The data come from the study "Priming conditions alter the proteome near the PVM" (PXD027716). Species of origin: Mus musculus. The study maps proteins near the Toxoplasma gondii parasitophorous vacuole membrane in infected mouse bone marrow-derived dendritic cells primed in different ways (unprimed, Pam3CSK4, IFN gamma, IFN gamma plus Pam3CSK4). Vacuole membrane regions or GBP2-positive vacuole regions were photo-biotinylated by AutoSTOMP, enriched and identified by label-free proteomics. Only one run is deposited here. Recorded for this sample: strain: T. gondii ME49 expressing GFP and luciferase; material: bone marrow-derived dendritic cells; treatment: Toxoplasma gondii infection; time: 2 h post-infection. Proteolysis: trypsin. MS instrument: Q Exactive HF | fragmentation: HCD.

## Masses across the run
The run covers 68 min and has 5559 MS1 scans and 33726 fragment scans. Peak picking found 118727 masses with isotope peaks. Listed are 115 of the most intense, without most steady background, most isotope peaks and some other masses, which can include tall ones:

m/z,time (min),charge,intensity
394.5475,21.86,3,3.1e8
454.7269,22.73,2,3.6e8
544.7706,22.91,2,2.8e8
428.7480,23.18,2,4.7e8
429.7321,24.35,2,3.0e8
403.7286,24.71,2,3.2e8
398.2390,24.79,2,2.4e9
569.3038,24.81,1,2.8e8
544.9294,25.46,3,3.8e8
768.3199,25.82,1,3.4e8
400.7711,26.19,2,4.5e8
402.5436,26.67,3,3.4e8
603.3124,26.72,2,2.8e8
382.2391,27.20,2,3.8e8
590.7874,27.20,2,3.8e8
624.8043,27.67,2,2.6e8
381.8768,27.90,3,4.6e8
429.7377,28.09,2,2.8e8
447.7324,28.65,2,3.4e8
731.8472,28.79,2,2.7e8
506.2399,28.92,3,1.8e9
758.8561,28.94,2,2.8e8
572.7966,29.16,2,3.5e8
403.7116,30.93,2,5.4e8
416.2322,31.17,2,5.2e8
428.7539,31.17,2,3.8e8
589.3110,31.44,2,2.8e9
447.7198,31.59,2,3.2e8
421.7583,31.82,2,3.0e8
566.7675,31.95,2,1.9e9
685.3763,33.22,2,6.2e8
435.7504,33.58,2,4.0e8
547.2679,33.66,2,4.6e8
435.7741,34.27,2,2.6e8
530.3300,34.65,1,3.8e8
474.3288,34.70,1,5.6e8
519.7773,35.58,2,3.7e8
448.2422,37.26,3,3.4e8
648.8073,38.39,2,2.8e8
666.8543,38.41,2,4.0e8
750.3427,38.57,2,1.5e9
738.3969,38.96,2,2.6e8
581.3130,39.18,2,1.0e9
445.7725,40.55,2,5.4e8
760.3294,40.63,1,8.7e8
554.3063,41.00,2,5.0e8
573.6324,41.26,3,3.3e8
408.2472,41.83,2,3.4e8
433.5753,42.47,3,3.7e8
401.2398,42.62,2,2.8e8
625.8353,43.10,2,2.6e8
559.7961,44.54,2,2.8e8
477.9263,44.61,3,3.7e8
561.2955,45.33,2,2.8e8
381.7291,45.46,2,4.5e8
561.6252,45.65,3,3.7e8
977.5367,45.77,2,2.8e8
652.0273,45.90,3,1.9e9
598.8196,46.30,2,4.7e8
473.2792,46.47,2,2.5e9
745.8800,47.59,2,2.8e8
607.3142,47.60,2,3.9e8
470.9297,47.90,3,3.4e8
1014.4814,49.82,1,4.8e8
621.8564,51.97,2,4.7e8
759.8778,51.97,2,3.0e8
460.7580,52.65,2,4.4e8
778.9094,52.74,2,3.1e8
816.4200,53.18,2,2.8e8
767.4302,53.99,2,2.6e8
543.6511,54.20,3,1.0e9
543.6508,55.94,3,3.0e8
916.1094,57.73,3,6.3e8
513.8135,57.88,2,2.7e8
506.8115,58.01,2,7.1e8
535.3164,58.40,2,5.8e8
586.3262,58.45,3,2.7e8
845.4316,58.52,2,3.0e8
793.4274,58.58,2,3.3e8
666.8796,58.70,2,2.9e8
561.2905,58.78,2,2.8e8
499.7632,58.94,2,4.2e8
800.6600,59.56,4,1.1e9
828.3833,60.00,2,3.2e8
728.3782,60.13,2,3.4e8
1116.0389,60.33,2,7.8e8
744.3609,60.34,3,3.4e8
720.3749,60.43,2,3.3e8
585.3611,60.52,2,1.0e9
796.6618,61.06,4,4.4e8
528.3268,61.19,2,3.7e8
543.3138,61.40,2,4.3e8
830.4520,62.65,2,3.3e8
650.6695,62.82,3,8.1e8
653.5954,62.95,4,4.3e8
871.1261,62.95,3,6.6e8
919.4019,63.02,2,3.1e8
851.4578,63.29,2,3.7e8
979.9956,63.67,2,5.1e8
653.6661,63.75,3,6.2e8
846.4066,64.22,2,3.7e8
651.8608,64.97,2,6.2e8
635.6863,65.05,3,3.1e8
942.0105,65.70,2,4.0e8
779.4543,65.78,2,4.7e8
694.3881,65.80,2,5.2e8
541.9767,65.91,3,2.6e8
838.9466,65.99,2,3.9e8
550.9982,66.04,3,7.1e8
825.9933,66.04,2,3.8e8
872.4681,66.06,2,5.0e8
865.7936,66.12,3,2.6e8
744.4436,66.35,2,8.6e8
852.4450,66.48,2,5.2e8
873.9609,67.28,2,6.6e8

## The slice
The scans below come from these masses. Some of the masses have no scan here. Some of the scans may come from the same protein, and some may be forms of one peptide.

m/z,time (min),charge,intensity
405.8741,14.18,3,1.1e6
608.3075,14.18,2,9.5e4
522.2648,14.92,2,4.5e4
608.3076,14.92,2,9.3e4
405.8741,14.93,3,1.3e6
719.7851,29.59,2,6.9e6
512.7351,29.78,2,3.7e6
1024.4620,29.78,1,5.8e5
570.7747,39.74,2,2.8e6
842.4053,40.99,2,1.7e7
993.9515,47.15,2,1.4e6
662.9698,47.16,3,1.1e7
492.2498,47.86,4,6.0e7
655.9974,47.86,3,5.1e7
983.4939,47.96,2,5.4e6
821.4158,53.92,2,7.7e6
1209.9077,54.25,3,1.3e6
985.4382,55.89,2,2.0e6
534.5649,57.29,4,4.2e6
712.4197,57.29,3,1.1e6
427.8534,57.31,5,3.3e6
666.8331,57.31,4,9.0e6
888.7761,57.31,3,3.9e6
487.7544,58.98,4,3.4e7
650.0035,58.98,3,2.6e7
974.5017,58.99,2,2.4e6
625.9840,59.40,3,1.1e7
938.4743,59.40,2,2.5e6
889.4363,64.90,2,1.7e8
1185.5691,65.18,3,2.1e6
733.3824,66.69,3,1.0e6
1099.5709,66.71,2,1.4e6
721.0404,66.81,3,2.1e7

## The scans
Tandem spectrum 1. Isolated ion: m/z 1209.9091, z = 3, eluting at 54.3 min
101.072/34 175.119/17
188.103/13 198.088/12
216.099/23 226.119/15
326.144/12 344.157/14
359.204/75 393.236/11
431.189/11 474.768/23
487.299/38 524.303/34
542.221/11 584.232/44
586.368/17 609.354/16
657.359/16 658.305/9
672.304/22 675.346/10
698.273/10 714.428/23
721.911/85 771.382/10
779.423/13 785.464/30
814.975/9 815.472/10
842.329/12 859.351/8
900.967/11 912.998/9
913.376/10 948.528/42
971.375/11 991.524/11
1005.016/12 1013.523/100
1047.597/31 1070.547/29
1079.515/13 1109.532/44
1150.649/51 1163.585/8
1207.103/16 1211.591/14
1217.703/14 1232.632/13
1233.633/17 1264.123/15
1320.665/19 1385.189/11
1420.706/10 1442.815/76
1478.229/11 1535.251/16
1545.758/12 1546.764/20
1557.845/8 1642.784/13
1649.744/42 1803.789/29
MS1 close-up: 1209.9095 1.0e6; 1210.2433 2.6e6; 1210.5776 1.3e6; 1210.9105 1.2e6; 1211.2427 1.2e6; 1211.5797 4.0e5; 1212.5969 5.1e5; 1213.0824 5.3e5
Peak assignments: imm. Q at 101.072; y1 at 175.119; a2 at 188.103; b2-H2O at 198.088; b2 at 216.099; int. PQ at 226.119; b3-H2O at 326.144; b3 at 344.157; y3 at 359.204; y7++ at 393.236; b4 at 431.189; y8++ at 474.768; y4 at 487.299; y9++ at 524.303; b5-H2O at 542.221; int. PQNED at 584.232; y5 at 586.368; y11++ at 609.354; y6 at 714.428; y13++ at 721.911; y14++ at 779.423; y7 at 785.464; b8-NH3 at 842.329; b8 at 859.351; y16++ at 900.967; y8 at 948.528; b9-NH3 at 971.375; y18-NH3++ at 1005.016; y18++ at 1013.523; y9 at 1047.597; y19++ at 1070.547; y20++ at 1163.585; y21++ at 1207.103; y11 at 1217.703; y22++ at 1264.123; y23++ at 1320.665; y24++ at 1385.189; y25++ at 1420.706; y13 at 1442.815; y14 at 1557.845; y29++ at 1642.784
Top candidate: NTQSENNAELNSWNPQNEDPQGIVYAQVKPSR
Match confidence: 99%
Source protein: Leukocyte immunoglobulin-like receptor subfamily B member 4A (Lilrb4a, Q64281)

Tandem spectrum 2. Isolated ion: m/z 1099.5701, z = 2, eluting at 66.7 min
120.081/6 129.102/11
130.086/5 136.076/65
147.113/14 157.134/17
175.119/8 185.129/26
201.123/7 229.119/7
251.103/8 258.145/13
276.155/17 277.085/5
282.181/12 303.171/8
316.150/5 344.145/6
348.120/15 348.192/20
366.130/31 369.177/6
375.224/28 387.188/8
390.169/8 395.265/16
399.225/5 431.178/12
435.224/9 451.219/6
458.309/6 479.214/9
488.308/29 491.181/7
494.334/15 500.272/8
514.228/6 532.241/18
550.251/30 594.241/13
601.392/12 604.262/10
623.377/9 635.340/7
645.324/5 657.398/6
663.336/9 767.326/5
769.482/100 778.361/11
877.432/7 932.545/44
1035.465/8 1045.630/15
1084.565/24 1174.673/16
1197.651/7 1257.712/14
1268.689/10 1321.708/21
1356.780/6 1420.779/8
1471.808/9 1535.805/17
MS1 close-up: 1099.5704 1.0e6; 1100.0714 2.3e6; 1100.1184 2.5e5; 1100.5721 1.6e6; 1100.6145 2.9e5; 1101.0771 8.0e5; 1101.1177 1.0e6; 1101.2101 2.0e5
Peak assignments: y1-H2O at 129.102; y1-NH3 at 130.086; imm. Y at 136.076; y1 at 147.113; a2 at 157.134; b2 at 185.129; int. DI-CO at 201.123; int. DI at 229.119; int. YS at 251.103; y2-H2O at 258.145; y2 at 276.155; int. M(+15.99)E at 277.085; int. PAL at 282.181; int. SDI at 316.150; int. DID at 344.145; int. YSD-H2O at 348.120; b3 at 348.192; int. YSD at 366.130; y3 at 375.224; int. M(+15.99)EL at 390.169; int. PALL at 395.265; int. SDID at 431.178; b4 at 435.224; int. LYSD at 479.214; y4 at 488.308; int. DVM(+15.99)E at 491.181; int. PALLV at 494.334; b5-H2O at 532.241; b5 at 550.251; y5 at 601.392; int. PALLVE at 623.377; a6 at 635.340; b6-H2O at 645.324; b6 at 663.336; y7 at 769.482; b7 at 778.361; b8 at 877.432; y8 at 932.545; y9 at 1045.630; y10 at 1174.673; y11-CH4SO at 1257.712; y11 at 1321.708; y12-CH4SO at 1356.780; y12 at 1420.779; y13-CH4SO at 1471.808; y13 at 1535.805
Top candidate: ALYSDIDVM(+15.99)ELYPALLVEK
Match confidence: 99%
Source protein: Prostaglandin G/H synthase 2 (Ptgs2, Q05769)

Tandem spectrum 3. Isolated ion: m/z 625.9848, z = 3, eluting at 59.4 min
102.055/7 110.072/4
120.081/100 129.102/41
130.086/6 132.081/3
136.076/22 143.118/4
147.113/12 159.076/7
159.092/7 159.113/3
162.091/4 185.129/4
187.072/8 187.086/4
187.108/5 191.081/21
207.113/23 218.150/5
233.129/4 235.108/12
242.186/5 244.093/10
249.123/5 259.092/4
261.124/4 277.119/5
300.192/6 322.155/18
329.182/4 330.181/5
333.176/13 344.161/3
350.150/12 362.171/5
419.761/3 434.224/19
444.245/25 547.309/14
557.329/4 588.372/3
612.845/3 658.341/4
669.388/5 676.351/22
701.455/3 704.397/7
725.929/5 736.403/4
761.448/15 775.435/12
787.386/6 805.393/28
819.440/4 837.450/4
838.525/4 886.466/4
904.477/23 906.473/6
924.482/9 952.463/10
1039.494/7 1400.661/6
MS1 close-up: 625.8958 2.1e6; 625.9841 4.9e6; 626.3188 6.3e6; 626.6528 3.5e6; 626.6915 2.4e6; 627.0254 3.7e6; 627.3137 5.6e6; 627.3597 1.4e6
Peak assignments: imm. E at 102.055; imm. F at 120.081; y1-H2O at 129.102; y1-NH3 at 130.086; imm. Y at 136.076; y1 at 147.113; int. TG at 159.076; int. GE at 187.072; a2 at 207.113; int. PY-CO at 233.129; b2 at 235.108; int. LK at 242.186; int. FE-CO at 249.123; int. EE at 259.092; int. PY at 261.124; int. FE at 277.119; b3-H2O at 330.181; y3 at 333.176; int. PYT-H2O at 344.161; int. PYT at 362.171; y4 at 434.224; y5 at 547.309; y6-H2O at 658.341; y6 at 676.351; b6 at 736.403; y7-H2O at 787.386; y7 at 805.393; b7-H2O at 819.440; b7 at 837.450; b8-H2O at 906.473; b8 at 924.482; y8 at 952.463; y9 at 1039.494; y12 at 1400.661
Top candidate: FSLKPYTSFEELTGEK
Match confidence: 99%
Source protein: Prostaglandin G/H synthase 2 (Ptgs2, Q05769)

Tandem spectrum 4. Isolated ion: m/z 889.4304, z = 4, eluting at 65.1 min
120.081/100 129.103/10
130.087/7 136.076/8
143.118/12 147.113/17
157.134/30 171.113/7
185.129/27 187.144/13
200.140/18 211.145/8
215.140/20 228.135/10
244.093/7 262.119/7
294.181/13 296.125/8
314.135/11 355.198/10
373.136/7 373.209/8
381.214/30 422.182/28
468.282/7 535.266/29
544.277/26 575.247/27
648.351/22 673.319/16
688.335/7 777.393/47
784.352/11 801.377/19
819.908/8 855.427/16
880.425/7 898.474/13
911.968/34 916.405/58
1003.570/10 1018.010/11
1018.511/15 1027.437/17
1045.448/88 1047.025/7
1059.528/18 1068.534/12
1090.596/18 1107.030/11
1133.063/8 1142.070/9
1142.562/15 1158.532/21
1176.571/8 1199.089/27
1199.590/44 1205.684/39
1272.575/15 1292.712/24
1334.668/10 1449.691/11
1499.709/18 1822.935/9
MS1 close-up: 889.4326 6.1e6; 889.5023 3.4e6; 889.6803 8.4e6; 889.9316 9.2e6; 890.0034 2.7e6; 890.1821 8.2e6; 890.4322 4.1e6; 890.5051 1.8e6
Peak assignments: imm. F at 120.081; y1-H2O at 129.103; y1-NH3 at 130.087; imm. Y at 136.076; y1 at 147.113; a2 at 157.134; b2 at 185.129; int. TL-CO at 187.144; int. PL at 211.145; int. TL at 215.140; int. DQ at 244.093; int. FN at 262.119; y2 at 294.181; int. PDT-H2O at 296.125; int. PDT at 314.135; int. EDQ at 373.136; y3 at 381.214; y4 at 544.277; int. PDTFN at 575.247; y5 at 673.319; int. PDTFNI at 688.335; y6-NH3 at 784.352; y6 at 801.377; b14++ at 855.427; b15++ at 911.968; y7 at 916.405; b17++ at 1018.010; b17++ isotope at 1018.511; y8-H2O at 1027.437; y8 at 1045.448; b18-H2O++ at 1059.528; b18++ at 1068.534; b19-H2O++ at 1133.063; b19++ at 1142.070; b19++ isotope at 1142.562; y9 at 1158.532; b10 at 1176.571; b20++ at 1199.089; b20++ isotope at 1199.590; y10 at 1272.575; b12 at 1499.709; b15 at 1822.935
Top candidate: IASEFNTLYHWHPLLPDTFNIEDQEYSFK
Match confidence: 99%
Source protein: Prostaglandin G/H synthase 2 (Ptgs2, Q05769)
Apparently also in the isolation window: GLGTDEDSLIEIIC(+57.02)SR [z=2] - b2 at 171.113; b3 at 228.135; y3 at 422.182; y4 at 535.266; y5 at 648.351; y6 at 777.393; y9 at 1090.596; y11 at 1334.668; y12 at 1449.691

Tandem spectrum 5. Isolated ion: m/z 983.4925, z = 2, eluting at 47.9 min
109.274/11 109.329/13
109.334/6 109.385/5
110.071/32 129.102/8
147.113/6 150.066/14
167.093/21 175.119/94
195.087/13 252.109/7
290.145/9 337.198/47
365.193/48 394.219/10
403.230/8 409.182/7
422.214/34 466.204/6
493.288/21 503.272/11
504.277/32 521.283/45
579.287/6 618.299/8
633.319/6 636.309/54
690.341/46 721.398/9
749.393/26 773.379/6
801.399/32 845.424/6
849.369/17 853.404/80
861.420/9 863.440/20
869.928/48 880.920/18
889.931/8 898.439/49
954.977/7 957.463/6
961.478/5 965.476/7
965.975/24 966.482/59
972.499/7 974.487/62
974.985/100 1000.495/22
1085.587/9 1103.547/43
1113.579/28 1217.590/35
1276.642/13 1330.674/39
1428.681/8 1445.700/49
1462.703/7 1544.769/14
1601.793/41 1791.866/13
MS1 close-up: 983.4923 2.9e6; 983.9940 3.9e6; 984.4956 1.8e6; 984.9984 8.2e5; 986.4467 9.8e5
Peak assignments: imm. H at 110.071; int. GH-CO at 167.093; y1 at 175.119; int. GH at 195.087; int. NH at 252.109; y2 at 290.145; a4 at 337.198; b4 at 365.193; a5 at 394.219; y3 at 403.230; int. HGVD at 409.182; b5 at 422.214; a6 at 493.288; b6-H2O at 503.272; y4 at 504.277; b6 at 521.283; b7-H2O at 618.299; y5 at 633.319; b7 at 636.309; y6 at 690.341; a8 at 721.398; b8 at 749.393; b15-H2O++ at 773.379; y14++ at 801.399; b9-H2O at 845.424; y7 at 853.404; y15-NH3++ at 861.420; b9 at 863.440; y15++ at 869.928; y16-NH3++ at 889.931; y16++ at 898.439; y17++ at 954.977; y8 at 966.482; a10 at 972.499; precursor-H2O++ at 974.487; precursor-NH3++ at 974.985; b10 at 1000.495; a11 at 1085.587; y9 at 1103.547; b11 at 1113.579; y10 at 1217.590; b12 at 1276.642; y11 at 1330.674; y12-NH3 at 1428.681; y12 at 1445.700; b14 at 1462.703; y13 at 1544.769; y14 at 1601.793; b17 at 1791.866
Top candidate: GLGHGVDLNHIYGETLDR
Match confidence: 99%
Source protein: Prostaglandin G/H synthase 2 (Ptgs2, Q05769)

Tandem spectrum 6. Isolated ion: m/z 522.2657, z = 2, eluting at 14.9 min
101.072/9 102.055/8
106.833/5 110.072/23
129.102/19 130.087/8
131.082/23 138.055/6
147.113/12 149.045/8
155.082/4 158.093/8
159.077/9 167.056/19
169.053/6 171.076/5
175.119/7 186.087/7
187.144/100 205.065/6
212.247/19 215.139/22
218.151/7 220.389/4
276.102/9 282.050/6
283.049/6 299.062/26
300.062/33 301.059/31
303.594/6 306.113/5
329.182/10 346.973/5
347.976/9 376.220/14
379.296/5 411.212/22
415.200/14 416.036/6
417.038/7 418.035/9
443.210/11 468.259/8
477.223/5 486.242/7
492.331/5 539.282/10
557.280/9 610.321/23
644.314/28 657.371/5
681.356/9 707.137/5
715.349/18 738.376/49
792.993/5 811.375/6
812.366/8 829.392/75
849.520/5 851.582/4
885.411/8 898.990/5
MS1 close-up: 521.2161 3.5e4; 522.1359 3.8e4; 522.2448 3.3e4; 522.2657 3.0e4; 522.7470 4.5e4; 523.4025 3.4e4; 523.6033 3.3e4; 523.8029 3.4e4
Peak assignments: imm. H at 110.072; y1-NH3 at 158.093; y1 at 175.119; a2 at 187.144; b2 at 215.139; b3 at 329.182; y8++ at 415.200; y4 at 486.242; y5 at 557.280; y6 at 644.314; y7 at 715.349; y8-H2O at 811.375; y8-NH3 at 812.366; y8 at 829.392
Top candidate: TINASASHSR
Match confidence: 99%
Source protein: Prostaglandin G/H synthase 2 (Ptgs2, Q05769)

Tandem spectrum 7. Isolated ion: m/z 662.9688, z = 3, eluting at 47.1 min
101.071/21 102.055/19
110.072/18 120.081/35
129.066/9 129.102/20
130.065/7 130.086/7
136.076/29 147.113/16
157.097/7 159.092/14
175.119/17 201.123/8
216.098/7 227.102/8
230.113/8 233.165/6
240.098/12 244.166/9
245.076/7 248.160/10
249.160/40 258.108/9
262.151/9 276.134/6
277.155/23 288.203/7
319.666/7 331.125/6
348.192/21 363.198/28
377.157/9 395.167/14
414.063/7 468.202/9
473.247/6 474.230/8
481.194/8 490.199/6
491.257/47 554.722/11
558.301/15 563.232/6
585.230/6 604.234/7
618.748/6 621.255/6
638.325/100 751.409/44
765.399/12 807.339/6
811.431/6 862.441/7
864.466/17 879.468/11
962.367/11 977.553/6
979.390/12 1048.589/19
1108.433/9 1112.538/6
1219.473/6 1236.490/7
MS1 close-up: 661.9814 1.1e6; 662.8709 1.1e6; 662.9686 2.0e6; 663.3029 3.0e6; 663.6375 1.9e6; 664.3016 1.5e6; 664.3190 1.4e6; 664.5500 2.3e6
Peak assignments: a1 at 101.071; imm. E at 102.055; imm. H at 110.072; imm. F at 120.081; imm. W at 159.092; y1 at 175.119; int. PE at 227.102; a2 at 230.113; b2-H2O at 240.098; int. DE at 245.076; b2 at 258.108; y2 at 262.151; int. FQ at 276.134; y5++ at 319.666; y3 at 363.198; b3-H2O at 377.157; b3 at 395.167; y4-H2O at 473.247; y4-NH3 at 474.230; b8-H2O++ at 481.194; b8++ at 490.199; y4 at 491.257; b9++ at 554.722; int. PEWGD at 585.230; b5-NH3 at 604.234; b10++ at 618.748; y5 at 638.325; y6 at 751.409; b6 at 807.339; y7-NH3 at 862.441; y7 at 879.468; b8-NH3 at 962.367; b8 at 979.390; b9 at 1108.433; b10-NH3 at 1219.473; b10 at 1236.490
Top candidate: QEHPEWGDEQLFQTSR
Match confidence: 99%
Source protein: Prostaglandin G/H synthase 2 (Ptgs2, Q05769)

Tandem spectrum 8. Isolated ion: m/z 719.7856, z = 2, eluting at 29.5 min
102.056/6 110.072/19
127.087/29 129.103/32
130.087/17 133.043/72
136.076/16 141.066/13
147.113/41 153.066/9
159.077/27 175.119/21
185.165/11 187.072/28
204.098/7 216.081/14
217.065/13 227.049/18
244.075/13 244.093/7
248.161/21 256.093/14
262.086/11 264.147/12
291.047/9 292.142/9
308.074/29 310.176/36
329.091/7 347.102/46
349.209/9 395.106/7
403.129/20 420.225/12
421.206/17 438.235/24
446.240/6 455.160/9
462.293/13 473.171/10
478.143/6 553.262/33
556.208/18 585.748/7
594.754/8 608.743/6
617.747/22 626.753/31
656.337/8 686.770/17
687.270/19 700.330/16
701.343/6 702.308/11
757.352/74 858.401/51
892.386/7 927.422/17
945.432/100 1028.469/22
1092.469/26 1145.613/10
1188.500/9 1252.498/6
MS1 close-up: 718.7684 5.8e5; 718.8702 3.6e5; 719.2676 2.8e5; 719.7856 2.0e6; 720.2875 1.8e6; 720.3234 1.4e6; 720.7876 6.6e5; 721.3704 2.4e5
Peak assignments: imm. E at 102.056; y1-H2O at 129.103; y1-NH3 at 130.087; imm. C(cam) at 133.043; imm. Y at 136.076; y1 at 147.113; a2 at 159.077; b2 at 187.072; int. DQ at 244.093; int. C(+57.02)M(+15.99) at 308.074; y2 at 310.176; b3-H2O at 329.091; b3 at 347.102; int. C(+57.02)M(+15.99)S at 395.106; y3-H2O at 420.225; y3-NH3 at 421.206; y3 at 438.235; y4 at 553.262; y10-CH4SO++ at 594.754; y10-H2O++ at 617.747; y10++ at 626.753; y5 at 700.330; y6 at 757.352; y7 at 858.401; y8-H2O at 927.422; y8 at 945.432; y9-CH4SO at 1028.469; y9 at 1092.469; y10-CH4SO at 1188.500; y10 at 1252.498
Top candidate: GEC(+57.02)M(+15.99)STGFDQYK
Match confidence: 99%
Source protein: Prostaglandin G/H synthase 2 (Ptgs2, Q05769)

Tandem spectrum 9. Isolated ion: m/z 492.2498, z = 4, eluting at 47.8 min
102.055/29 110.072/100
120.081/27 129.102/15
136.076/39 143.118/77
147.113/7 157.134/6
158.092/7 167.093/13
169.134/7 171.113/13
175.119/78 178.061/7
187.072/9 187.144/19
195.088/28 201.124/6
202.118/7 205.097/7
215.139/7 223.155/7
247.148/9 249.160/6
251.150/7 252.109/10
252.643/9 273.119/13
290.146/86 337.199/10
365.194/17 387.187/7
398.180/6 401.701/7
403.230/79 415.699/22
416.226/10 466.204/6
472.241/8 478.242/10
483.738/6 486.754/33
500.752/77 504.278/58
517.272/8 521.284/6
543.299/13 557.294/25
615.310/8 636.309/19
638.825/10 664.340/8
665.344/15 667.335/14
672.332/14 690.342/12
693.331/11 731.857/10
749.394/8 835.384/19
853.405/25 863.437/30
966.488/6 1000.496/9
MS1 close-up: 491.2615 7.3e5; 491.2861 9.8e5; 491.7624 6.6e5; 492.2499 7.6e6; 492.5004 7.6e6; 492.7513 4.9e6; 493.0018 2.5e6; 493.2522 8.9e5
Same neutral mass as scan 5, in a different charge state and at about the same time. Shared peaks include scan 5's b10, y1, y2, y3, y4, y6, y7 and y8.
Peak assignments: imm. E at 102.055; imm. H at 110.072; imm. Y at 136.076; a2 at 143.118; y1-NH3 at 158.092; int. GH-CO at 167.093; b2 at 171.113; y1 at 175.119; int. GE at 187.072; int. TL-CO at 187.144; int. GH at 195.088; y3++ at 202.118; int. TL at 215.139; int. HI-CO at 223.155; int. HI at 251.150; int. NH at 252.109; y4++ at 252.643; y2-NH3 at 273.119; y2 at 290.146; a4 at 337.199; b4 at 365.194; y3 at 403.230; b10++ at 500.752; y4 at 504.278; b6 at 521.284; b11++ at 557.294; y5-H2O at 615.310; b7 at 636.309; b12++ at 638.825; b13++ at 667.335; y6-H2O at 672.332; y6 at 690.342; b14++ at 731.857; b8 at 749.394; y7 at 853.405; b9 at 863.437; y8 at 966.488; b10 at 1000.496
Top candidate: GLGHGVDLNHIYGETLDR
Match confidence: 99%
Source protein: Prostaglandin G/H synthase 2 (Ptgs2, Q05769)

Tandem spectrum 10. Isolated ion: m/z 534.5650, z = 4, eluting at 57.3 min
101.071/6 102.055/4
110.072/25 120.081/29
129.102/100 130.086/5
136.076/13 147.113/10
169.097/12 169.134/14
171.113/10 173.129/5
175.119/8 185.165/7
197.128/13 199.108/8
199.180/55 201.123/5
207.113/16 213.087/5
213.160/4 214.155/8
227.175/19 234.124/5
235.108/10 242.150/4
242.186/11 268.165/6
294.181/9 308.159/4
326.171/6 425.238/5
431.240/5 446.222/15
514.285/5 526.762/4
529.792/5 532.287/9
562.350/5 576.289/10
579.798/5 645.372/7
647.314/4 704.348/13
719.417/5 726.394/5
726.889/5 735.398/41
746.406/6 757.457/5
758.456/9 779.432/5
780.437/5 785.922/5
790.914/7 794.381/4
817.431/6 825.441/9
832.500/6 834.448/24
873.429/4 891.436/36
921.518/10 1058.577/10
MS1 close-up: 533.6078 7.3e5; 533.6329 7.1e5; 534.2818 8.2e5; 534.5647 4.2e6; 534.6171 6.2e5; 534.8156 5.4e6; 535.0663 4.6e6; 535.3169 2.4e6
Peak assignments: imm. H at 110.072; imm. F at 120.081; y1-H2O at 129.102; y1-NH3 at 130.086; imm. Y at 136.076; y1 at 147.113; int. PT-CO at 171.113; int. TV-CO at 173.129; int. PT at 199.108; a2 at 199.180; int. TV at 201.123; b2 at 227.175; int. LK at 242.186; y2 at 294.181; y3 at 431.240; y8++ at 529.792; y4 at 532.287; y5 at 645.372; y12-H2O++ at 726.394; y12-NH3++ at 726.889; y12++ at 735.398; y6 at 758.456; y13++ at 785.922; y14-H2O++ at 825.441; y14++ at 834.448; y7 at 921.518; y8 at 1058.577
Top candidate: LLLKPTPNTVHYILTHFK
Match confidence: 99%
Source protein: Prostaglandin G/H synthase 2 (Ptgs2, Q05769)

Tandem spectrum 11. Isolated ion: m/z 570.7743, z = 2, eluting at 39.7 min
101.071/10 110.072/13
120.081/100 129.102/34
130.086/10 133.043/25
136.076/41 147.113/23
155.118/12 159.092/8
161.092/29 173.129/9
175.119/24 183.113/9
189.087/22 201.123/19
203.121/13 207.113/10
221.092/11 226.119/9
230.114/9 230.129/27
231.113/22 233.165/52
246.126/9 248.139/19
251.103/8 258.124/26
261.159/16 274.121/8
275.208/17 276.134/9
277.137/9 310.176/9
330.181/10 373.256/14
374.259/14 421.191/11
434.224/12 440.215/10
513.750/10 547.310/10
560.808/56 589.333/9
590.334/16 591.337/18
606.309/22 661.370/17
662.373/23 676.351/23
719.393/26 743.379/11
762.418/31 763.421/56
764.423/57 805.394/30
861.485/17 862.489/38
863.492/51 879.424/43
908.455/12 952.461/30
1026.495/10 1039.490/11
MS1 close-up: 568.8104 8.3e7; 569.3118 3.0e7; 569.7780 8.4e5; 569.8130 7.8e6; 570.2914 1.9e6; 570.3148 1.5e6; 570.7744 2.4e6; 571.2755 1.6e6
Relative to scan 3, this peptide measures about 735.40 Da lighter. Recurring here: scan 3's y1, y4, y5, y6, y7, y8 and y9. Shifted by that mass: that scan's b8 to 189.087 (b2 here).
Peak assignments: imm. F at 120.081; y1-H2O at 129.102; y1-NH3 at 130.086; y1 at 147.113; a2 at 161.092; b2 at 189.087; y4 at 434.224; y5 at 547.310; y6 at 676.351; y7 at 805.394; y8 at 952.461; y9 at 1039.490
Top candidate: TSFEELTGEK
Match confidence: 99%
Source protein: Prostaglandin G/H synthase 2 (Ptgs2, Q05769)

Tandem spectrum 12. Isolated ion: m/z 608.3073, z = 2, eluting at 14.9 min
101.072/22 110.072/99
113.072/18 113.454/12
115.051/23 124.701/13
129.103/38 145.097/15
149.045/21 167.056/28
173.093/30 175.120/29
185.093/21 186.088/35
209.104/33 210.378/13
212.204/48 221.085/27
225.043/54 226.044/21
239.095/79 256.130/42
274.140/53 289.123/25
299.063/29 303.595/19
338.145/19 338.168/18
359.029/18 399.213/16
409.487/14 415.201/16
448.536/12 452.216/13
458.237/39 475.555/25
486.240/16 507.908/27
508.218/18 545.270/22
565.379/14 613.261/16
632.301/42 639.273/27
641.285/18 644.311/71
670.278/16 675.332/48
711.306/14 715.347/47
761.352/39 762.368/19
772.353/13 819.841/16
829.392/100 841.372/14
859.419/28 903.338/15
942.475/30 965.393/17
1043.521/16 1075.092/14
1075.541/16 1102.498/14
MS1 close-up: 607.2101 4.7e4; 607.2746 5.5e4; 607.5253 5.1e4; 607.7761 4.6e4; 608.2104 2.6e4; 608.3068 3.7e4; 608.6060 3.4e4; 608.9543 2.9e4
Against scan 6, the neutral mass is about 172.08 Da heavier. The two peak together, so the shorter may have broken off the longer in the ion source. Shared peaks include scan 6's y1, y4, y6, y7, y8 and y8++.
Peak assignments: imm. H at 110.072; a2 at 145.097; b2 at 173.093; y1 at 175.120; b3-H2O at 256.130; b3 at 274.140; y3 at 399.213; y8++ at 415.201; y4 at 486.240; y6 at 644.311; y7 at 715.347; y8 at 829.392; y9 at 942.475; y10 at 1043.521
Top candidate: TATINASASHSR
Match confidence: 99%
Source protein: Prostaglandin G/H synthase 2 (Ptgs2, Q05769)

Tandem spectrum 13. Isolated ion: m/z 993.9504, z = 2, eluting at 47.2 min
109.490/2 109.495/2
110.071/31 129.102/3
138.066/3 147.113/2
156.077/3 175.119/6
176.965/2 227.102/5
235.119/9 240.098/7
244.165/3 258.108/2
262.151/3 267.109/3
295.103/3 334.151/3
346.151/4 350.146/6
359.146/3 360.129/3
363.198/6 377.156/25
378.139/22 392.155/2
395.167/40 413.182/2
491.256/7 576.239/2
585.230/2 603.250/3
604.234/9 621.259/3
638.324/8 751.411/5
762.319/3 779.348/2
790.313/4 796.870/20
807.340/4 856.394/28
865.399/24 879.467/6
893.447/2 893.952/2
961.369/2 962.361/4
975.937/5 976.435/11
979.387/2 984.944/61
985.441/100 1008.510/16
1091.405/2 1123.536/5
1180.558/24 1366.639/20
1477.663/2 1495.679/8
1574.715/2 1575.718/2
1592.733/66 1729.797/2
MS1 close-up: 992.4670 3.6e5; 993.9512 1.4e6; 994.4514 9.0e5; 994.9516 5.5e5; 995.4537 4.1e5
Same neutral mass as scan 7, at another charge and at about the same time. The peaks in common include scan 7's b8, y1, y2, y3, y4, y5, y6 and y7.
Peak assignments: imm. H at 110.071; y1 at 175.119; int. PE at 227.102; int. HP at 235.119; b2-H2O at 240.098; b2 at 258.108; y2 at 262.151; int. EH at 267.109; y3 at 363.198; b3-H2O at 377.156; b3-NH3 at 378.139; b3 at 395.167; int. PEW at 413.182; y4 at 491.256; int. PEWGD at 585.230; b5-H2O at 603.250; b5-NH3 at 604.234; b5 at 621.259; y5 at 638.324; y6 at 751.411; a6 at 779.348; b6-NH3 at 790.313; y13++ at 796.870; b6 at 807.340; y14-H2O++ at 856.394; y14++ at 865.399; y7 at 879.467; b8-NH3 at 962.361; b8 at 979.387; precursor-H2O++ at 984.944; precursor-NH3++ at 985.441; y8 at 1008.510; b9-NH3 at 1091.405; y9 at 1123.536; y10 at 1180.558; y11 at 1366.639; y12-H2O at 1477.663; y12 at 1495.679; y13-H2O at 1574.715; y13-NH3 at 1575.718; y13 at 1592.733; y14 at 1729.797
Top candidate: QEHPEWGDEQLFQTSR
Match confidence: 99%
Source protein: Prostaglandin G/H synthase 2 (Ptgs2, Q05769)

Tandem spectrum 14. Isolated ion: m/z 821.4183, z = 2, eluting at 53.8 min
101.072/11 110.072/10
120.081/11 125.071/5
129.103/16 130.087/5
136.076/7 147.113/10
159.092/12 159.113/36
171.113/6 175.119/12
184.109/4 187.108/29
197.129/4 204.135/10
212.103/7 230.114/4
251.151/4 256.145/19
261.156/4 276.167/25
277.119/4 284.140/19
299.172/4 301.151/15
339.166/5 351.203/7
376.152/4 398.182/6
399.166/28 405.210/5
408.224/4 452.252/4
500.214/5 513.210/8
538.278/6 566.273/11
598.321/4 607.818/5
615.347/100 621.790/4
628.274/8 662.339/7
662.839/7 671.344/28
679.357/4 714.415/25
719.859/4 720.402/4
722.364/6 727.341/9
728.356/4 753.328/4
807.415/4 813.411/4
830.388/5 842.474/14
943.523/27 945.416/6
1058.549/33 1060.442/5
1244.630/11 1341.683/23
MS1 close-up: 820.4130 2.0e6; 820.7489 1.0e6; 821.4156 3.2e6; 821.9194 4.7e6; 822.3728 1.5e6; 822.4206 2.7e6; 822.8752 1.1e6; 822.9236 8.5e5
Peak assignments: imm. Q at 101.072; imm. W at 159.092; a2 at 159.113; y1 at 175.119; int. NP-CO at 184.109; b2 at 187.108; int. VP at 197.129; int. NP at 212.103; int. TQ at 230.114; int. PW-CO at 256.145; y2 at 276.167; int. PW at 284.140; b3 at 301.151; int. NPW at 398.182; int. PWD at 399.166; y3 at 405.210; int. PWDT at 500.214; int. NPWD at 513.210; b5-H2O at 566.273; y5-NH3 at 598.321; y5 at 615.347; int. PWDTQ at 628.274; y11-H2O++ at 662.339; y11-H2O++ isotope at 662.839; y11++ at 671.344; y6 at 714.415; y12-NH3++ at 719.859; int. PWDTQV at 727.341; y7 at 842.474; y8 at 943.523; y9 at 1058.549; y10 at 1244.630; y11 at 1341.683
Top candidate: SVNPWDTQVPLETR
Match confidence: 99%
Source protein: Leukocyte immunoglobulin-like receptor subfamily B member 4A (Lilrb4a, Q64281)

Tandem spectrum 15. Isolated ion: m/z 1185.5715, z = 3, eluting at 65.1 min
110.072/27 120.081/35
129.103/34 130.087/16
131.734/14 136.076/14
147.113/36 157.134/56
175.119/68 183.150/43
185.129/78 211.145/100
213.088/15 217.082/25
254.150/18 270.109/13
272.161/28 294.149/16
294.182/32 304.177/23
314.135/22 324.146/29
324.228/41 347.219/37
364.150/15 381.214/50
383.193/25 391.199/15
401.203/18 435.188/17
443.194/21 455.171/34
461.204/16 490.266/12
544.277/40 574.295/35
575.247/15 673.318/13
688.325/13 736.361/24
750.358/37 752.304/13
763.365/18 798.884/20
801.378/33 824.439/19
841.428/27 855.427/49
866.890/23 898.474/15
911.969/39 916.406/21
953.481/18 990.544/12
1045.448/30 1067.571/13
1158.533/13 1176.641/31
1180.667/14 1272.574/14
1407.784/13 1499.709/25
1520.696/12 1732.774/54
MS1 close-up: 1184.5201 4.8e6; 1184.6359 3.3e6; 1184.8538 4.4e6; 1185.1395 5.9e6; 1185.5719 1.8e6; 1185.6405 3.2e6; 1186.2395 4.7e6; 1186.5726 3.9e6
Same neutral mass as scan 4, in a different charge state and at about the same time. The peaks in common include that scan's y3, y4, y5, y6, y7, y8, y9 and y10.
Peak assignments: imm. H at 110.072; imm. F at 120.081; y1-H2O at 129.103; y1-NH3 at 130.087; imm. Y at 136.076; y1 at 147.113; a2 at 157.134; int. PL-CO at 183.150; b2 at 185.129; int. PL at 211.145; int. PD at 213.088; int. SE at 217.082; b3-H2O at 254.150; b3 at 272.161; y2 at 294.182; int. PDT at 314.135; int. HW at 324.146; int. PLL at 324.228; int. SEF at 364.150; y3 at 381.214; b4-H2O at 383.193; b4 at 401.203; int. ASEF at 435.188; int. HWH at 461.204; y4 at 544.277; int. PDTFN at 575.247; y5 at 673.318; b12++ at 750.358; b7 at 763.365; b13++ at 798.884; y6 at 801.378; b14++ at 855.427; y14++ at 866.890; b15++ at 911.969; y7 at 916.406; y8 at 1045.448; y9 at 1158.533; y10 at 1272.574; b12 at 1499.709; y12 at 1520.696; y14 at 1732.774
Top candidate: IASEFNTLYHWHPLLPDTFNIEDQEYSFK
Match confidence: 99%
Source protein: Prostaglandin G/H synthase 2 (Ptgs2, Q05769)
Apparently also in the isolation window: KFDVNTSAVQVLIEHIGNLDR [z=2] - y1 at 175.119; b3 at 391.199; b4 at 490.266; y5 at 574.295; y7 at 824.439; y8 at 953.481

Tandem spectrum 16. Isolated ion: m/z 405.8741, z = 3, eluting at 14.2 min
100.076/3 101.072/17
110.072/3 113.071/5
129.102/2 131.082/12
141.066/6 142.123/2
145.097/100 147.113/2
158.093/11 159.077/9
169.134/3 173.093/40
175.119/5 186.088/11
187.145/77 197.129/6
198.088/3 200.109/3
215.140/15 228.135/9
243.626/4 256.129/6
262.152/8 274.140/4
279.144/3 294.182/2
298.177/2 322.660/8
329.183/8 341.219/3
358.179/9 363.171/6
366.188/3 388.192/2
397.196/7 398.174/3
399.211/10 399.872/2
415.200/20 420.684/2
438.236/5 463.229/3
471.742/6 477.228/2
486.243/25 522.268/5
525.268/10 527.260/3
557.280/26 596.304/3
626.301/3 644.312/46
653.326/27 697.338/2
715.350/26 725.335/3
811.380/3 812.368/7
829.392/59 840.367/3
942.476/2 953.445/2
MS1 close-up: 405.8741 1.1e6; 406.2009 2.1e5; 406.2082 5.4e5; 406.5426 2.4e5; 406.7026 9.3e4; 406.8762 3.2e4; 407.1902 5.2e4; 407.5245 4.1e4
The same neutral mass as scan 12, at another charge. Shared peaks include scan 12's y1, y3, y4, y6, y7, y8, y8++ and y9.
Peak assignments: imm. H at 110.072; int. AS-CO at 131.082; int. AS-H2O at 141.066; a2 at 145.097; y1-NH3 at 158.093; int. AS at 159.077; b2 at 173.093; y1 at 175.119; int. NA at 186.088; int. TI-CO at 187.145; int. TI-H2O at 197.129; y3++ at 200.109; int. TI at 215.140; int. IN at 228.135; y4++ at 243.626; b3-H2O at 256.129; y2 at 262.152; b3 at 274.140; y5++ at 279.144; y6++ at 322.660; int. TIN at 329.183; y7++ at 358.179; y3 at 399.211; precursor-H2O+++ at 399.872; y8++ at 415.200; y9-NH3++ at 463.229; y9++ at 471.742; y4 at 486.243; y10++ at 522.268; y5 at 557.280; y6-H2O at 626.301; y6 at 644.312; y7-H2O at 697.338; y7 at 715.350; y8-H2O at 811.380; y8-NH3 at 812.368; y8 at 829.392; y9 at 942.476
Top candidate: TATINASASHSR
Match confidence: 99%
Source protein: Prostaglandin G/H synthase 2 (Ptgs2, Q05769)

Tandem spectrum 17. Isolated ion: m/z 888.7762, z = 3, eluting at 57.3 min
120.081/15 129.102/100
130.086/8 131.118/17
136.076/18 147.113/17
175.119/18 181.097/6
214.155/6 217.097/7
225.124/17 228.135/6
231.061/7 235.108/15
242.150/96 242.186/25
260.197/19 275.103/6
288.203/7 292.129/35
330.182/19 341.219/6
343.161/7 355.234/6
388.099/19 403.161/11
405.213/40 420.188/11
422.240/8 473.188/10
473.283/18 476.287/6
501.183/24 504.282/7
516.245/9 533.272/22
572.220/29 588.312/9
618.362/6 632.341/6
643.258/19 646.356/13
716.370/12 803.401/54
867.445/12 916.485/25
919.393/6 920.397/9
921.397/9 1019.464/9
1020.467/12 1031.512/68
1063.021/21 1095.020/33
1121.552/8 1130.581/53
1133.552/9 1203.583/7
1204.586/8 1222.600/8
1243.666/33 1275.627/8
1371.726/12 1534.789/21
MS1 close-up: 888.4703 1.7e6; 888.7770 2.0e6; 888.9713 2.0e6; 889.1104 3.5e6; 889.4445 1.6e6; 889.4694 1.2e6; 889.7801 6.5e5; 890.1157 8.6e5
Against scan 3, the neutral mass is about 788.37 Da heavier. Recurring here: scan 3's b2 and y1. Shifted by that mass: scan 3's y3 to 1121.552 (y10 here), y4 to 1222.600 (y11 here).
Peak assignments: imm. F at 120.081; y1-H2O at 129.102; y1-NH3 at 130.086; imm. Y at 136.076; y1 at 147.113; b2-H2O at 217.097; b2 at 235.108; y2-H2O at 242.186; y2 at 260.197; b3-H2O at 330.182; b4 at 476.287; precursor-CH4SO+++ at 867.445; y19-CH4SO++ at 1063.021; y19++ at 1095.020; y10 at 1121.552; y11-H2O at 1204.586; y11 at 1222.600
Top candidate: FSLKPYTSFEELTGEKEM(+15.99)AAELK
Match confidence: 90%
Source protein: Prostaglandin G/H synthase 2 (Ptgs2, Q05769)

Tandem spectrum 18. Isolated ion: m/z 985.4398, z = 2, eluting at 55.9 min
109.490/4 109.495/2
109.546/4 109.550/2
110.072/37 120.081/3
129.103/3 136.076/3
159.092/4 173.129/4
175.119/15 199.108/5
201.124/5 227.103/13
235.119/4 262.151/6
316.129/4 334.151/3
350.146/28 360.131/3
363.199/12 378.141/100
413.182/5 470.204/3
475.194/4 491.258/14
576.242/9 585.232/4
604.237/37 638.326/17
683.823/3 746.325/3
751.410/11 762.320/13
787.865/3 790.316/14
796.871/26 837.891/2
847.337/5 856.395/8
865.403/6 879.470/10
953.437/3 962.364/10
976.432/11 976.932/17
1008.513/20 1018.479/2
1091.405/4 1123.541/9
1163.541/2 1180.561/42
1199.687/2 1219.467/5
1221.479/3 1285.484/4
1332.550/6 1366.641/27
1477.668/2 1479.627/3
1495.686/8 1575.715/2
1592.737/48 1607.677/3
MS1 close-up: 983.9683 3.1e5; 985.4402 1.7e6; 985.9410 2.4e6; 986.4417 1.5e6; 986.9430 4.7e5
Compared with scan 7, this peptide measures about 17.02 Da lighter. Recurring here: that scan's y1, y2, y3, y4, y5, y6 and y7. Shifted by that mass: scan 7's b3 to 378.141, b6 to 790.316, b8 to 962.364, b9 to 1091.405, b10 to 1219.467.
Peak assignments: imm. H at 110.072; imm. F at 120.081; imm. W at 159.092; y1 at 175.119; int. PE-CO at 199.108; int. PE at 227.103; int. HP at 235.119; y2 at 262.151; int. EW at 316.129; a3 at 350.146; b3-H2O at 360.131; y3 at 363.199; b3 at 378.141; int. PEW at 413.182; int. PEWG at 470.204; b4 at 475.194; y4 at 491.258; a5 at 576.242; int. PEWGD at 585.232; b5 at 604.237; y5 at 638.326; y11++ at 683.823; y6 at 751.410; a6 at 762.320; y13-H2O++ at 787.865; b6 at 790.316; y13++ at 796.871; b7 at 847.337; y14-H2O++ at 856.395; y14++ at 865.403; y7 at 879.470; b8 at 962.364; precursor-H2O++ at 976.432; precursor-NH3++ at 976.932; y8 at 1008.513; b9 at 1091.405; y9 at 1123.541; y10-NH3 at 1163.541; y10 at 1180.561; b10 at 1219.467; b11 at 1332.550; y11 at 1366.641; y12-H2O at 1477.668; b12 at 1479.627; y12 at 1495.686; y13-NH3 at 1575.715; y13 at 1592.737; b13 at 1607.677
Top candidate: (-17.03)-QEHPEWGDEQLFQTSR
Match confidence: 99%
Source protein: Prostaglandin G/H synthase 2 (Ptgs2, Q05769)

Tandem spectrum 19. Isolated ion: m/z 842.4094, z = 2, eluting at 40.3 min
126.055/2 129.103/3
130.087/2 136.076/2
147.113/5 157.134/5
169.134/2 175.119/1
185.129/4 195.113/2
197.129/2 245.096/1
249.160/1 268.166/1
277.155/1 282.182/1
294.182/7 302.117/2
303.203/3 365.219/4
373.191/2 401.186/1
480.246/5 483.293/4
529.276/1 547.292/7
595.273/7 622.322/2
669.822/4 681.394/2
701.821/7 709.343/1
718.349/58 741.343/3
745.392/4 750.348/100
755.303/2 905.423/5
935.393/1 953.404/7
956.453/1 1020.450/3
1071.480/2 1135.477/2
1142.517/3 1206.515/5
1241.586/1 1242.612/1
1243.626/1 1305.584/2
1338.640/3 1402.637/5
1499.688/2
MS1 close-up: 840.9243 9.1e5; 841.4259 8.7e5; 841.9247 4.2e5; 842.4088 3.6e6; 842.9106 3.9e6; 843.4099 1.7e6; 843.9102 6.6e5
Peak assignments: y1-H2O at 129.103; y1-NH3 at 130.087; y1 at 147.113; a2 at 157.134; int. PV-CO at 169.134; b2 at 185.129; int. PP at 195.113; int. PV at 197.129; int. PM(+15.99) at 245.096; int. PVA at 268.166; b3 at 282.182; int. PPV at 294.182; int. PM(+15.99)G at 302.117; y3 at 303.203; int. PPVA at 365.219; int. PM(+15.99)GV at 401.186; int. PPVAD at 480.246; y5-CH4SO at 483.293; y5 at 547.292; int. PPVADD at 595.273; y13-CH4SO++ at 669.822; y7-CH4SO at 681.394; y13++ at 701.821; y14-CH4SO++ at 718.349; y14-H2O++ at 741.343; y7 at 745.392; y14++ at 750.348; y8 at 905.423; y9-CH4SO at 956.453; y9 at 1020.450; y10-CH4SO at 1071.480; y10 at 1135.477; y11-CH4SO at 1142.517; y11 at 1206.515; y12-CH4SO at 1241.586; y12 at 1305.584; y13-CH4SO at 1338.640; y13 at 1402.637; y14 at 1499.688
Top candidate: ALPPVADDC(+57.02)PTPM(+15.99)GVK
Match confidence: 99%
Source protein: Prostaglandin G/H synthase 2 (Ptgs2, Q05769)

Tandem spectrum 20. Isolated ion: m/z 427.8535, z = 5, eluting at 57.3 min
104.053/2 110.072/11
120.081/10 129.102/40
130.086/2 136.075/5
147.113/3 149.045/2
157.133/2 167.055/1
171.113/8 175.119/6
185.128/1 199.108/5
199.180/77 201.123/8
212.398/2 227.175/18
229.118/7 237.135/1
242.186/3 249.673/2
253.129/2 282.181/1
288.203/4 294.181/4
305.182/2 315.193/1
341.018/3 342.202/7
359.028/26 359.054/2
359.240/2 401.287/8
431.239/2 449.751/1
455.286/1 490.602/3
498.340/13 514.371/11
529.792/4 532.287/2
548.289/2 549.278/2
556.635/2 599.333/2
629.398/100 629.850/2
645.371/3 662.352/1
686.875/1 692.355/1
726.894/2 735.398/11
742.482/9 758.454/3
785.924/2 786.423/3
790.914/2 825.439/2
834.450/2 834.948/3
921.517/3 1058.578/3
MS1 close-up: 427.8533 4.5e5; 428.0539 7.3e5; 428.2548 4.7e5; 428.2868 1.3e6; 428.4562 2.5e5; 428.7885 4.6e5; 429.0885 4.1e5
The same neutral mass as scan 10, at another charge and at about the same time. The peaks in common include that scan's y5, y6, y7, y8, y8++, y12++, y13++ and y14++.
Peak assignments: imm. H at 110.072; imm. F at 120.081; y1-H2O at 129.102; y1-NH3 at 130.086; imm. Y at 136.075; y1 at 147.113; a2 at 199.180; b2 at 227.175; y2 at 294.181; y3 at 431.239; y12+++ at 490.602; y8++ at 529.792; y4 at 532.287; int. PNTVH at 549.278; y14+++ at 556.635; y15+++ at 599.333; y10++ at 629.850; y5 at 645.371; y11++ at 686.875; y12++ at 735.398; y6 at 758.454; y13++ at 785.924; y13++ isotope at 786.423; y14-H2O++ at 825.439; y14++ at 834.450; y14++ isotope at 834.948; y7 at 921.517; y8 at 1058.578
Top candidate: LLLKPTPNTVHYILTHFK
Match confidence: 99%
Source protein: Prostaglandin G/H synthase 2 (Ptgs2, Q05769)

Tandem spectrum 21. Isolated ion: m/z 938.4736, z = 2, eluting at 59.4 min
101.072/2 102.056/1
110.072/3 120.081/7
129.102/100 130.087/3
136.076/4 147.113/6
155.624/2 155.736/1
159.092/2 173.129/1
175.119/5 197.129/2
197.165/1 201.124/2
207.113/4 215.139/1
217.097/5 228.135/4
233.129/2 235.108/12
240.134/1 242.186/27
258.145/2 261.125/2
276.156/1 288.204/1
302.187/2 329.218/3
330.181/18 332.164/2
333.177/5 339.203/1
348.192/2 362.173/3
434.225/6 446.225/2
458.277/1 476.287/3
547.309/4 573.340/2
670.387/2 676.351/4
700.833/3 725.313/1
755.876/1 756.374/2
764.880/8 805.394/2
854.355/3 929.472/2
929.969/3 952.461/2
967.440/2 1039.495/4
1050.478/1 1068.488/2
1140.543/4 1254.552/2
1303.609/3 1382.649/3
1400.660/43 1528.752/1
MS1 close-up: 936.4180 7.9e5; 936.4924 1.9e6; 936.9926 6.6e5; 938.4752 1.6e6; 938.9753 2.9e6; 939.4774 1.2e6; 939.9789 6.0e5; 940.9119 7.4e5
Same neutral mass as scan 3, in a different charge state and at about the same time. The peaks in common include scan 3's y3, y4, y5, y6, y7, y8, y9 and y12.
Peak assignments: imm. E at 102.056; imm. F at 120.081; y1-H2O at 129.102; y1-NH3 at 130.087; imm. Y at 136.076; y1 at 147.113; int. SL-CO at 173.129; int. LT-H2O at 197.129; int. SL at 201.124; a2 at 207.113; int. LT at 215.139; b2-H2O at 217.097; int. PY-CO at 233.129; b2 at 235.108; int. LK at 242.186; y2-H2O at 258.145; int. PY at 261.125; y2 at 276.156; int. SLK at 329.218; b3-H2O at 330.181; y3 at 333.177; b3 at 348.192; int. PYT at 362.173; y4 at 434.225; b4-H2O at 458.277; b4 at 476.287; y5 at 547.309; b5 at 573.340; y6 at 676.351; y12++ at 700.833; int. PYTSFE at 725.313; y13-H2O++ at 755.876; y13-NH3++ at 756.374; y13++ at 764.880; y7 at 805.394; precursor-H2O++ at 929.472; precursor-H2O++ isotope at 929.969; y8 at 952.461; y9 at 1039.495; y10 at 1140.543; y11 at 1303.609; y12-H2O at 1382.649; y12 at 1400.660; y13 at 1528.752
Top candidate: FSLKPYTSFEELTGEK
Match confidence: 99%
Source protein: Prostaglandin G/H synthase 2 (Ptgs2, Q05769)

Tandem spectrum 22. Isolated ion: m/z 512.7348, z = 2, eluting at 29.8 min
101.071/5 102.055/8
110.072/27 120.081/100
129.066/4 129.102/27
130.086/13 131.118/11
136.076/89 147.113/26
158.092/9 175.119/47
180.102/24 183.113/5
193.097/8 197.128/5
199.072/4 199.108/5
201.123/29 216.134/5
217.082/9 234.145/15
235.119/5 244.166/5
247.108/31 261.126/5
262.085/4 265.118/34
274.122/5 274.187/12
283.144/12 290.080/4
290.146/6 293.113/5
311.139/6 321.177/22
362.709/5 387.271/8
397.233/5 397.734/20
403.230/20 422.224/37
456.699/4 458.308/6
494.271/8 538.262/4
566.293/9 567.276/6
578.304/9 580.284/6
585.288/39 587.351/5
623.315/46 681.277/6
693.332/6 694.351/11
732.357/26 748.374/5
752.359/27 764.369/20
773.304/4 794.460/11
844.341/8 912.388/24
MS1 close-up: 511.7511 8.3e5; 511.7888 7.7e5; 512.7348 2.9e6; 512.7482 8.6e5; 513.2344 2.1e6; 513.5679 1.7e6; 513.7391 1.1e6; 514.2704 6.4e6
Peak assignments: a1 at 102.055; imm. F at 120.081; y1-H2O at 129.102; y1-NH3 at 130.086; imm. Y at 136.076; y1 at 147.113; y2-H2O at 216.134; y2 at 234.145; a2 at 265.118; int. YF-CO at 283.144; b2 at 293.113; int. YF at 311.139; y3 at 321.177; y4 at 422.224; y5-H2O at 567.276; y5 at 585.288; y6 at 732.357
Top candidate: EYFYTSSK
Match confidence: 99%
Source protein: C-C motif chemokine 5 (Ccl5, P30882)
Apparently also in the isolation window: YPHC(+57.02)TGGAAGYIDR [z=3] - y1 at 175.119; y2 at 290.146; y3 at 403.230; y4 at 566.293; y5 at 623.315; y6 at 694.351; b7 at 773.304; b8 at 844.341

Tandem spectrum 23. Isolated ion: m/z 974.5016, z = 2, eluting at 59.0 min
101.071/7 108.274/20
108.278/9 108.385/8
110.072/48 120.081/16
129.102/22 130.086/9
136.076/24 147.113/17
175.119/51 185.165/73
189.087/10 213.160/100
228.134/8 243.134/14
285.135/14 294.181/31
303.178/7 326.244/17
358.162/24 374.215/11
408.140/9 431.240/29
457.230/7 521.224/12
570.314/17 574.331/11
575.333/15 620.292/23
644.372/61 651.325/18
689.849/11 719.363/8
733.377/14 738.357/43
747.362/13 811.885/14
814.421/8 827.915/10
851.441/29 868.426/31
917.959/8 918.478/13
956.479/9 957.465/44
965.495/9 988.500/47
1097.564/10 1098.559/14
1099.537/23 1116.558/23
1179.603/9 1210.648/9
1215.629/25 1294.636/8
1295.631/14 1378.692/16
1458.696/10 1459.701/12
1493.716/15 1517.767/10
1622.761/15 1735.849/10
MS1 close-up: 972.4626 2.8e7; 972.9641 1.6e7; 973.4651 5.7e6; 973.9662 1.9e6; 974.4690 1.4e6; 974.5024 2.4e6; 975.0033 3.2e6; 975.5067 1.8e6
Peak assignments: imm. Q at 101.071; imm. H at 110.072; imm. F at 120.081; y1-H2O at 129.102; y1-NH3 at 130.086; imm. Y at 136.076; y1 at 147.113; a2 at 185.165; b2 at 213.160; int. VQ at 228.134; int. IE at 243.134; int. HF at 285.135; y2 at 294.181; b3 at 326.244; int. IED at 358.162; int. EDY at 408.140; y3 at 431.240; int. VIED at 457.230; int. IEDY at 521.224; b5 at 570.314; y5 at 651.325; y11++ at 689.849; b6 at 733.377; y6 at 738.357; y12++ at 747.362; y13++ at 811.885; b14++ at 827.915; y7 at 851.441; y14++ at 868.426; y15++ at 917.959; precursor-H2O++ at 965.495; y8 at 988.500; b9 at 1097.564; y9-NH3 at 1099.537; y9 at 1116.558; b10 at 1210.648; y10 at 1215.629; y11 at 1378.692; y12 at 1493.716; b13 at 1517.767; y13 at 1622.761; y14 at 1735.849
Top candidate: IVIEDYVQHLSGYHFK
Match confidence: 99%
Source protein: Prostaglandin G/H synthase 2 (Ptgs2, Q05769)

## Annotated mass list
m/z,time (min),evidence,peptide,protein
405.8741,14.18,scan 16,TATINASASHSR,Ptgs2
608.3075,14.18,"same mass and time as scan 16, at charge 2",TATINASASHSR,Ptgs2
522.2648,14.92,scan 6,TINASASHSR,Ptgs2
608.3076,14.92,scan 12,TATINASASHSR,Ptgs2
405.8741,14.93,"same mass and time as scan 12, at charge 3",TATINASASHSR,Ptgs2
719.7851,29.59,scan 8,GEC(+57.02)M(+15.99)STGFDQYK,Ptgs2
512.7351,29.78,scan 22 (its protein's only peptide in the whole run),EYFYTSSK,Ccl5 (rests on one peptide)
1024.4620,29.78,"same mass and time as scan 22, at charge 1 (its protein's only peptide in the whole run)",EYFYTSSK,Ccl5 (rests on one peptide)
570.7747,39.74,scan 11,TSFEELTGEK,Ptgs2
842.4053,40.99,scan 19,ALPPVADDC(+57.02)PTPM(+15.99)GVK,Ptgs2
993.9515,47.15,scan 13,QEHPEWGDEQLFQTSR,Ptgs2
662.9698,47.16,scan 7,QEHPEWGDEQLFQTSR,Ptgs2
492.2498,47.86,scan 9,GLGHGVDLNHIYGETLDR,Ptgs2
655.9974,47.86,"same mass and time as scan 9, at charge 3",GLGHGVDLNHIYGETLDR,Ptgs2
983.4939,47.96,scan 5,GLGHGVDLNHIYGETLDR,Ptgs2
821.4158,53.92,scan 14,SVNPWDTQVPLETR,Lilrb4a
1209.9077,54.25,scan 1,NTQSENNAELNSWNPQNEDPQGIVYAQVKPSR,Lilrb4a
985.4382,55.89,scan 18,(-17.03)-QEHPEWGDEQLFQTSR,Ptgs2
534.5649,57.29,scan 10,LLLKPTPNTVHYILTHFK,Ptgs2
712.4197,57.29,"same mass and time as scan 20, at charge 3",LLLKPTPNTVHYILTHFK,Ptgs2
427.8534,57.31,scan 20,LLLKPTPNTVHYILTHFK,Ptgs2
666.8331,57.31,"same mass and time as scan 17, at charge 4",FSLKPYTSFEELTGEKEM(+15.99)AAELK,Ptgs2
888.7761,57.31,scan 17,FSLKPYTSFEELTGEKEM(+15.99)AAELK,Ptgs2
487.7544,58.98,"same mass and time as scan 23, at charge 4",IVIEDYVQHLSGYHFK,Ptgs2
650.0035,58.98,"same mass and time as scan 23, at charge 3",IVIEDYVQHLSGYHFK,Ptgs2
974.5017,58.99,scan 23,IVIEDYVQHLSGYHFK,Ptgs2
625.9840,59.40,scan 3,FSLKPYTSFEELTGEK,Ptgs2
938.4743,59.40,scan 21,FSLKPYTSFEELTGEK,Ptgs2
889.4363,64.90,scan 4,IASEFNTLYHWHPLLPDTFNIEDQEYSFK,Ptgs2
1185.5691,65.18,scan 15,IASEFNTLYHWHPLLPDTFNIEDQEYSFK,Ptgs2
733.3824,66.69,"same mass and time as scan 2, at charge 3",ALYSDIDVM(+15.99)ELYPALLVEK,Ptgs2
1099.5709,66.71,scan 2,ALYSDIDVM(+15.99)ELYPALLVEK,Ptgs2
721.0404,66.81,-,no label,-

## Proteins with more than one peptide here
- Scans 1 and 14: 2 peptides of Leukocyte immunoglobulin-like receptor subfamily B member 4A (Lilrb4a, Q64281). These scans cover residues 65-78 and 276-307 of its 335 residues.
- Scans 2, 3, 4, 5, 6, 7, 8, 9, 10, 11, 12, 13, 15, 16, 17, 18, 19, 20, 21 and 23: 13 peptides of Prostaglandin G/H synthase 2 (Ptgs2, Q05769). These scans cover residues 30-41, 65-82, 137-152, 209-226, 304-319, 329-344, 363-391, 456-497 and 576-587 of its 604 residues.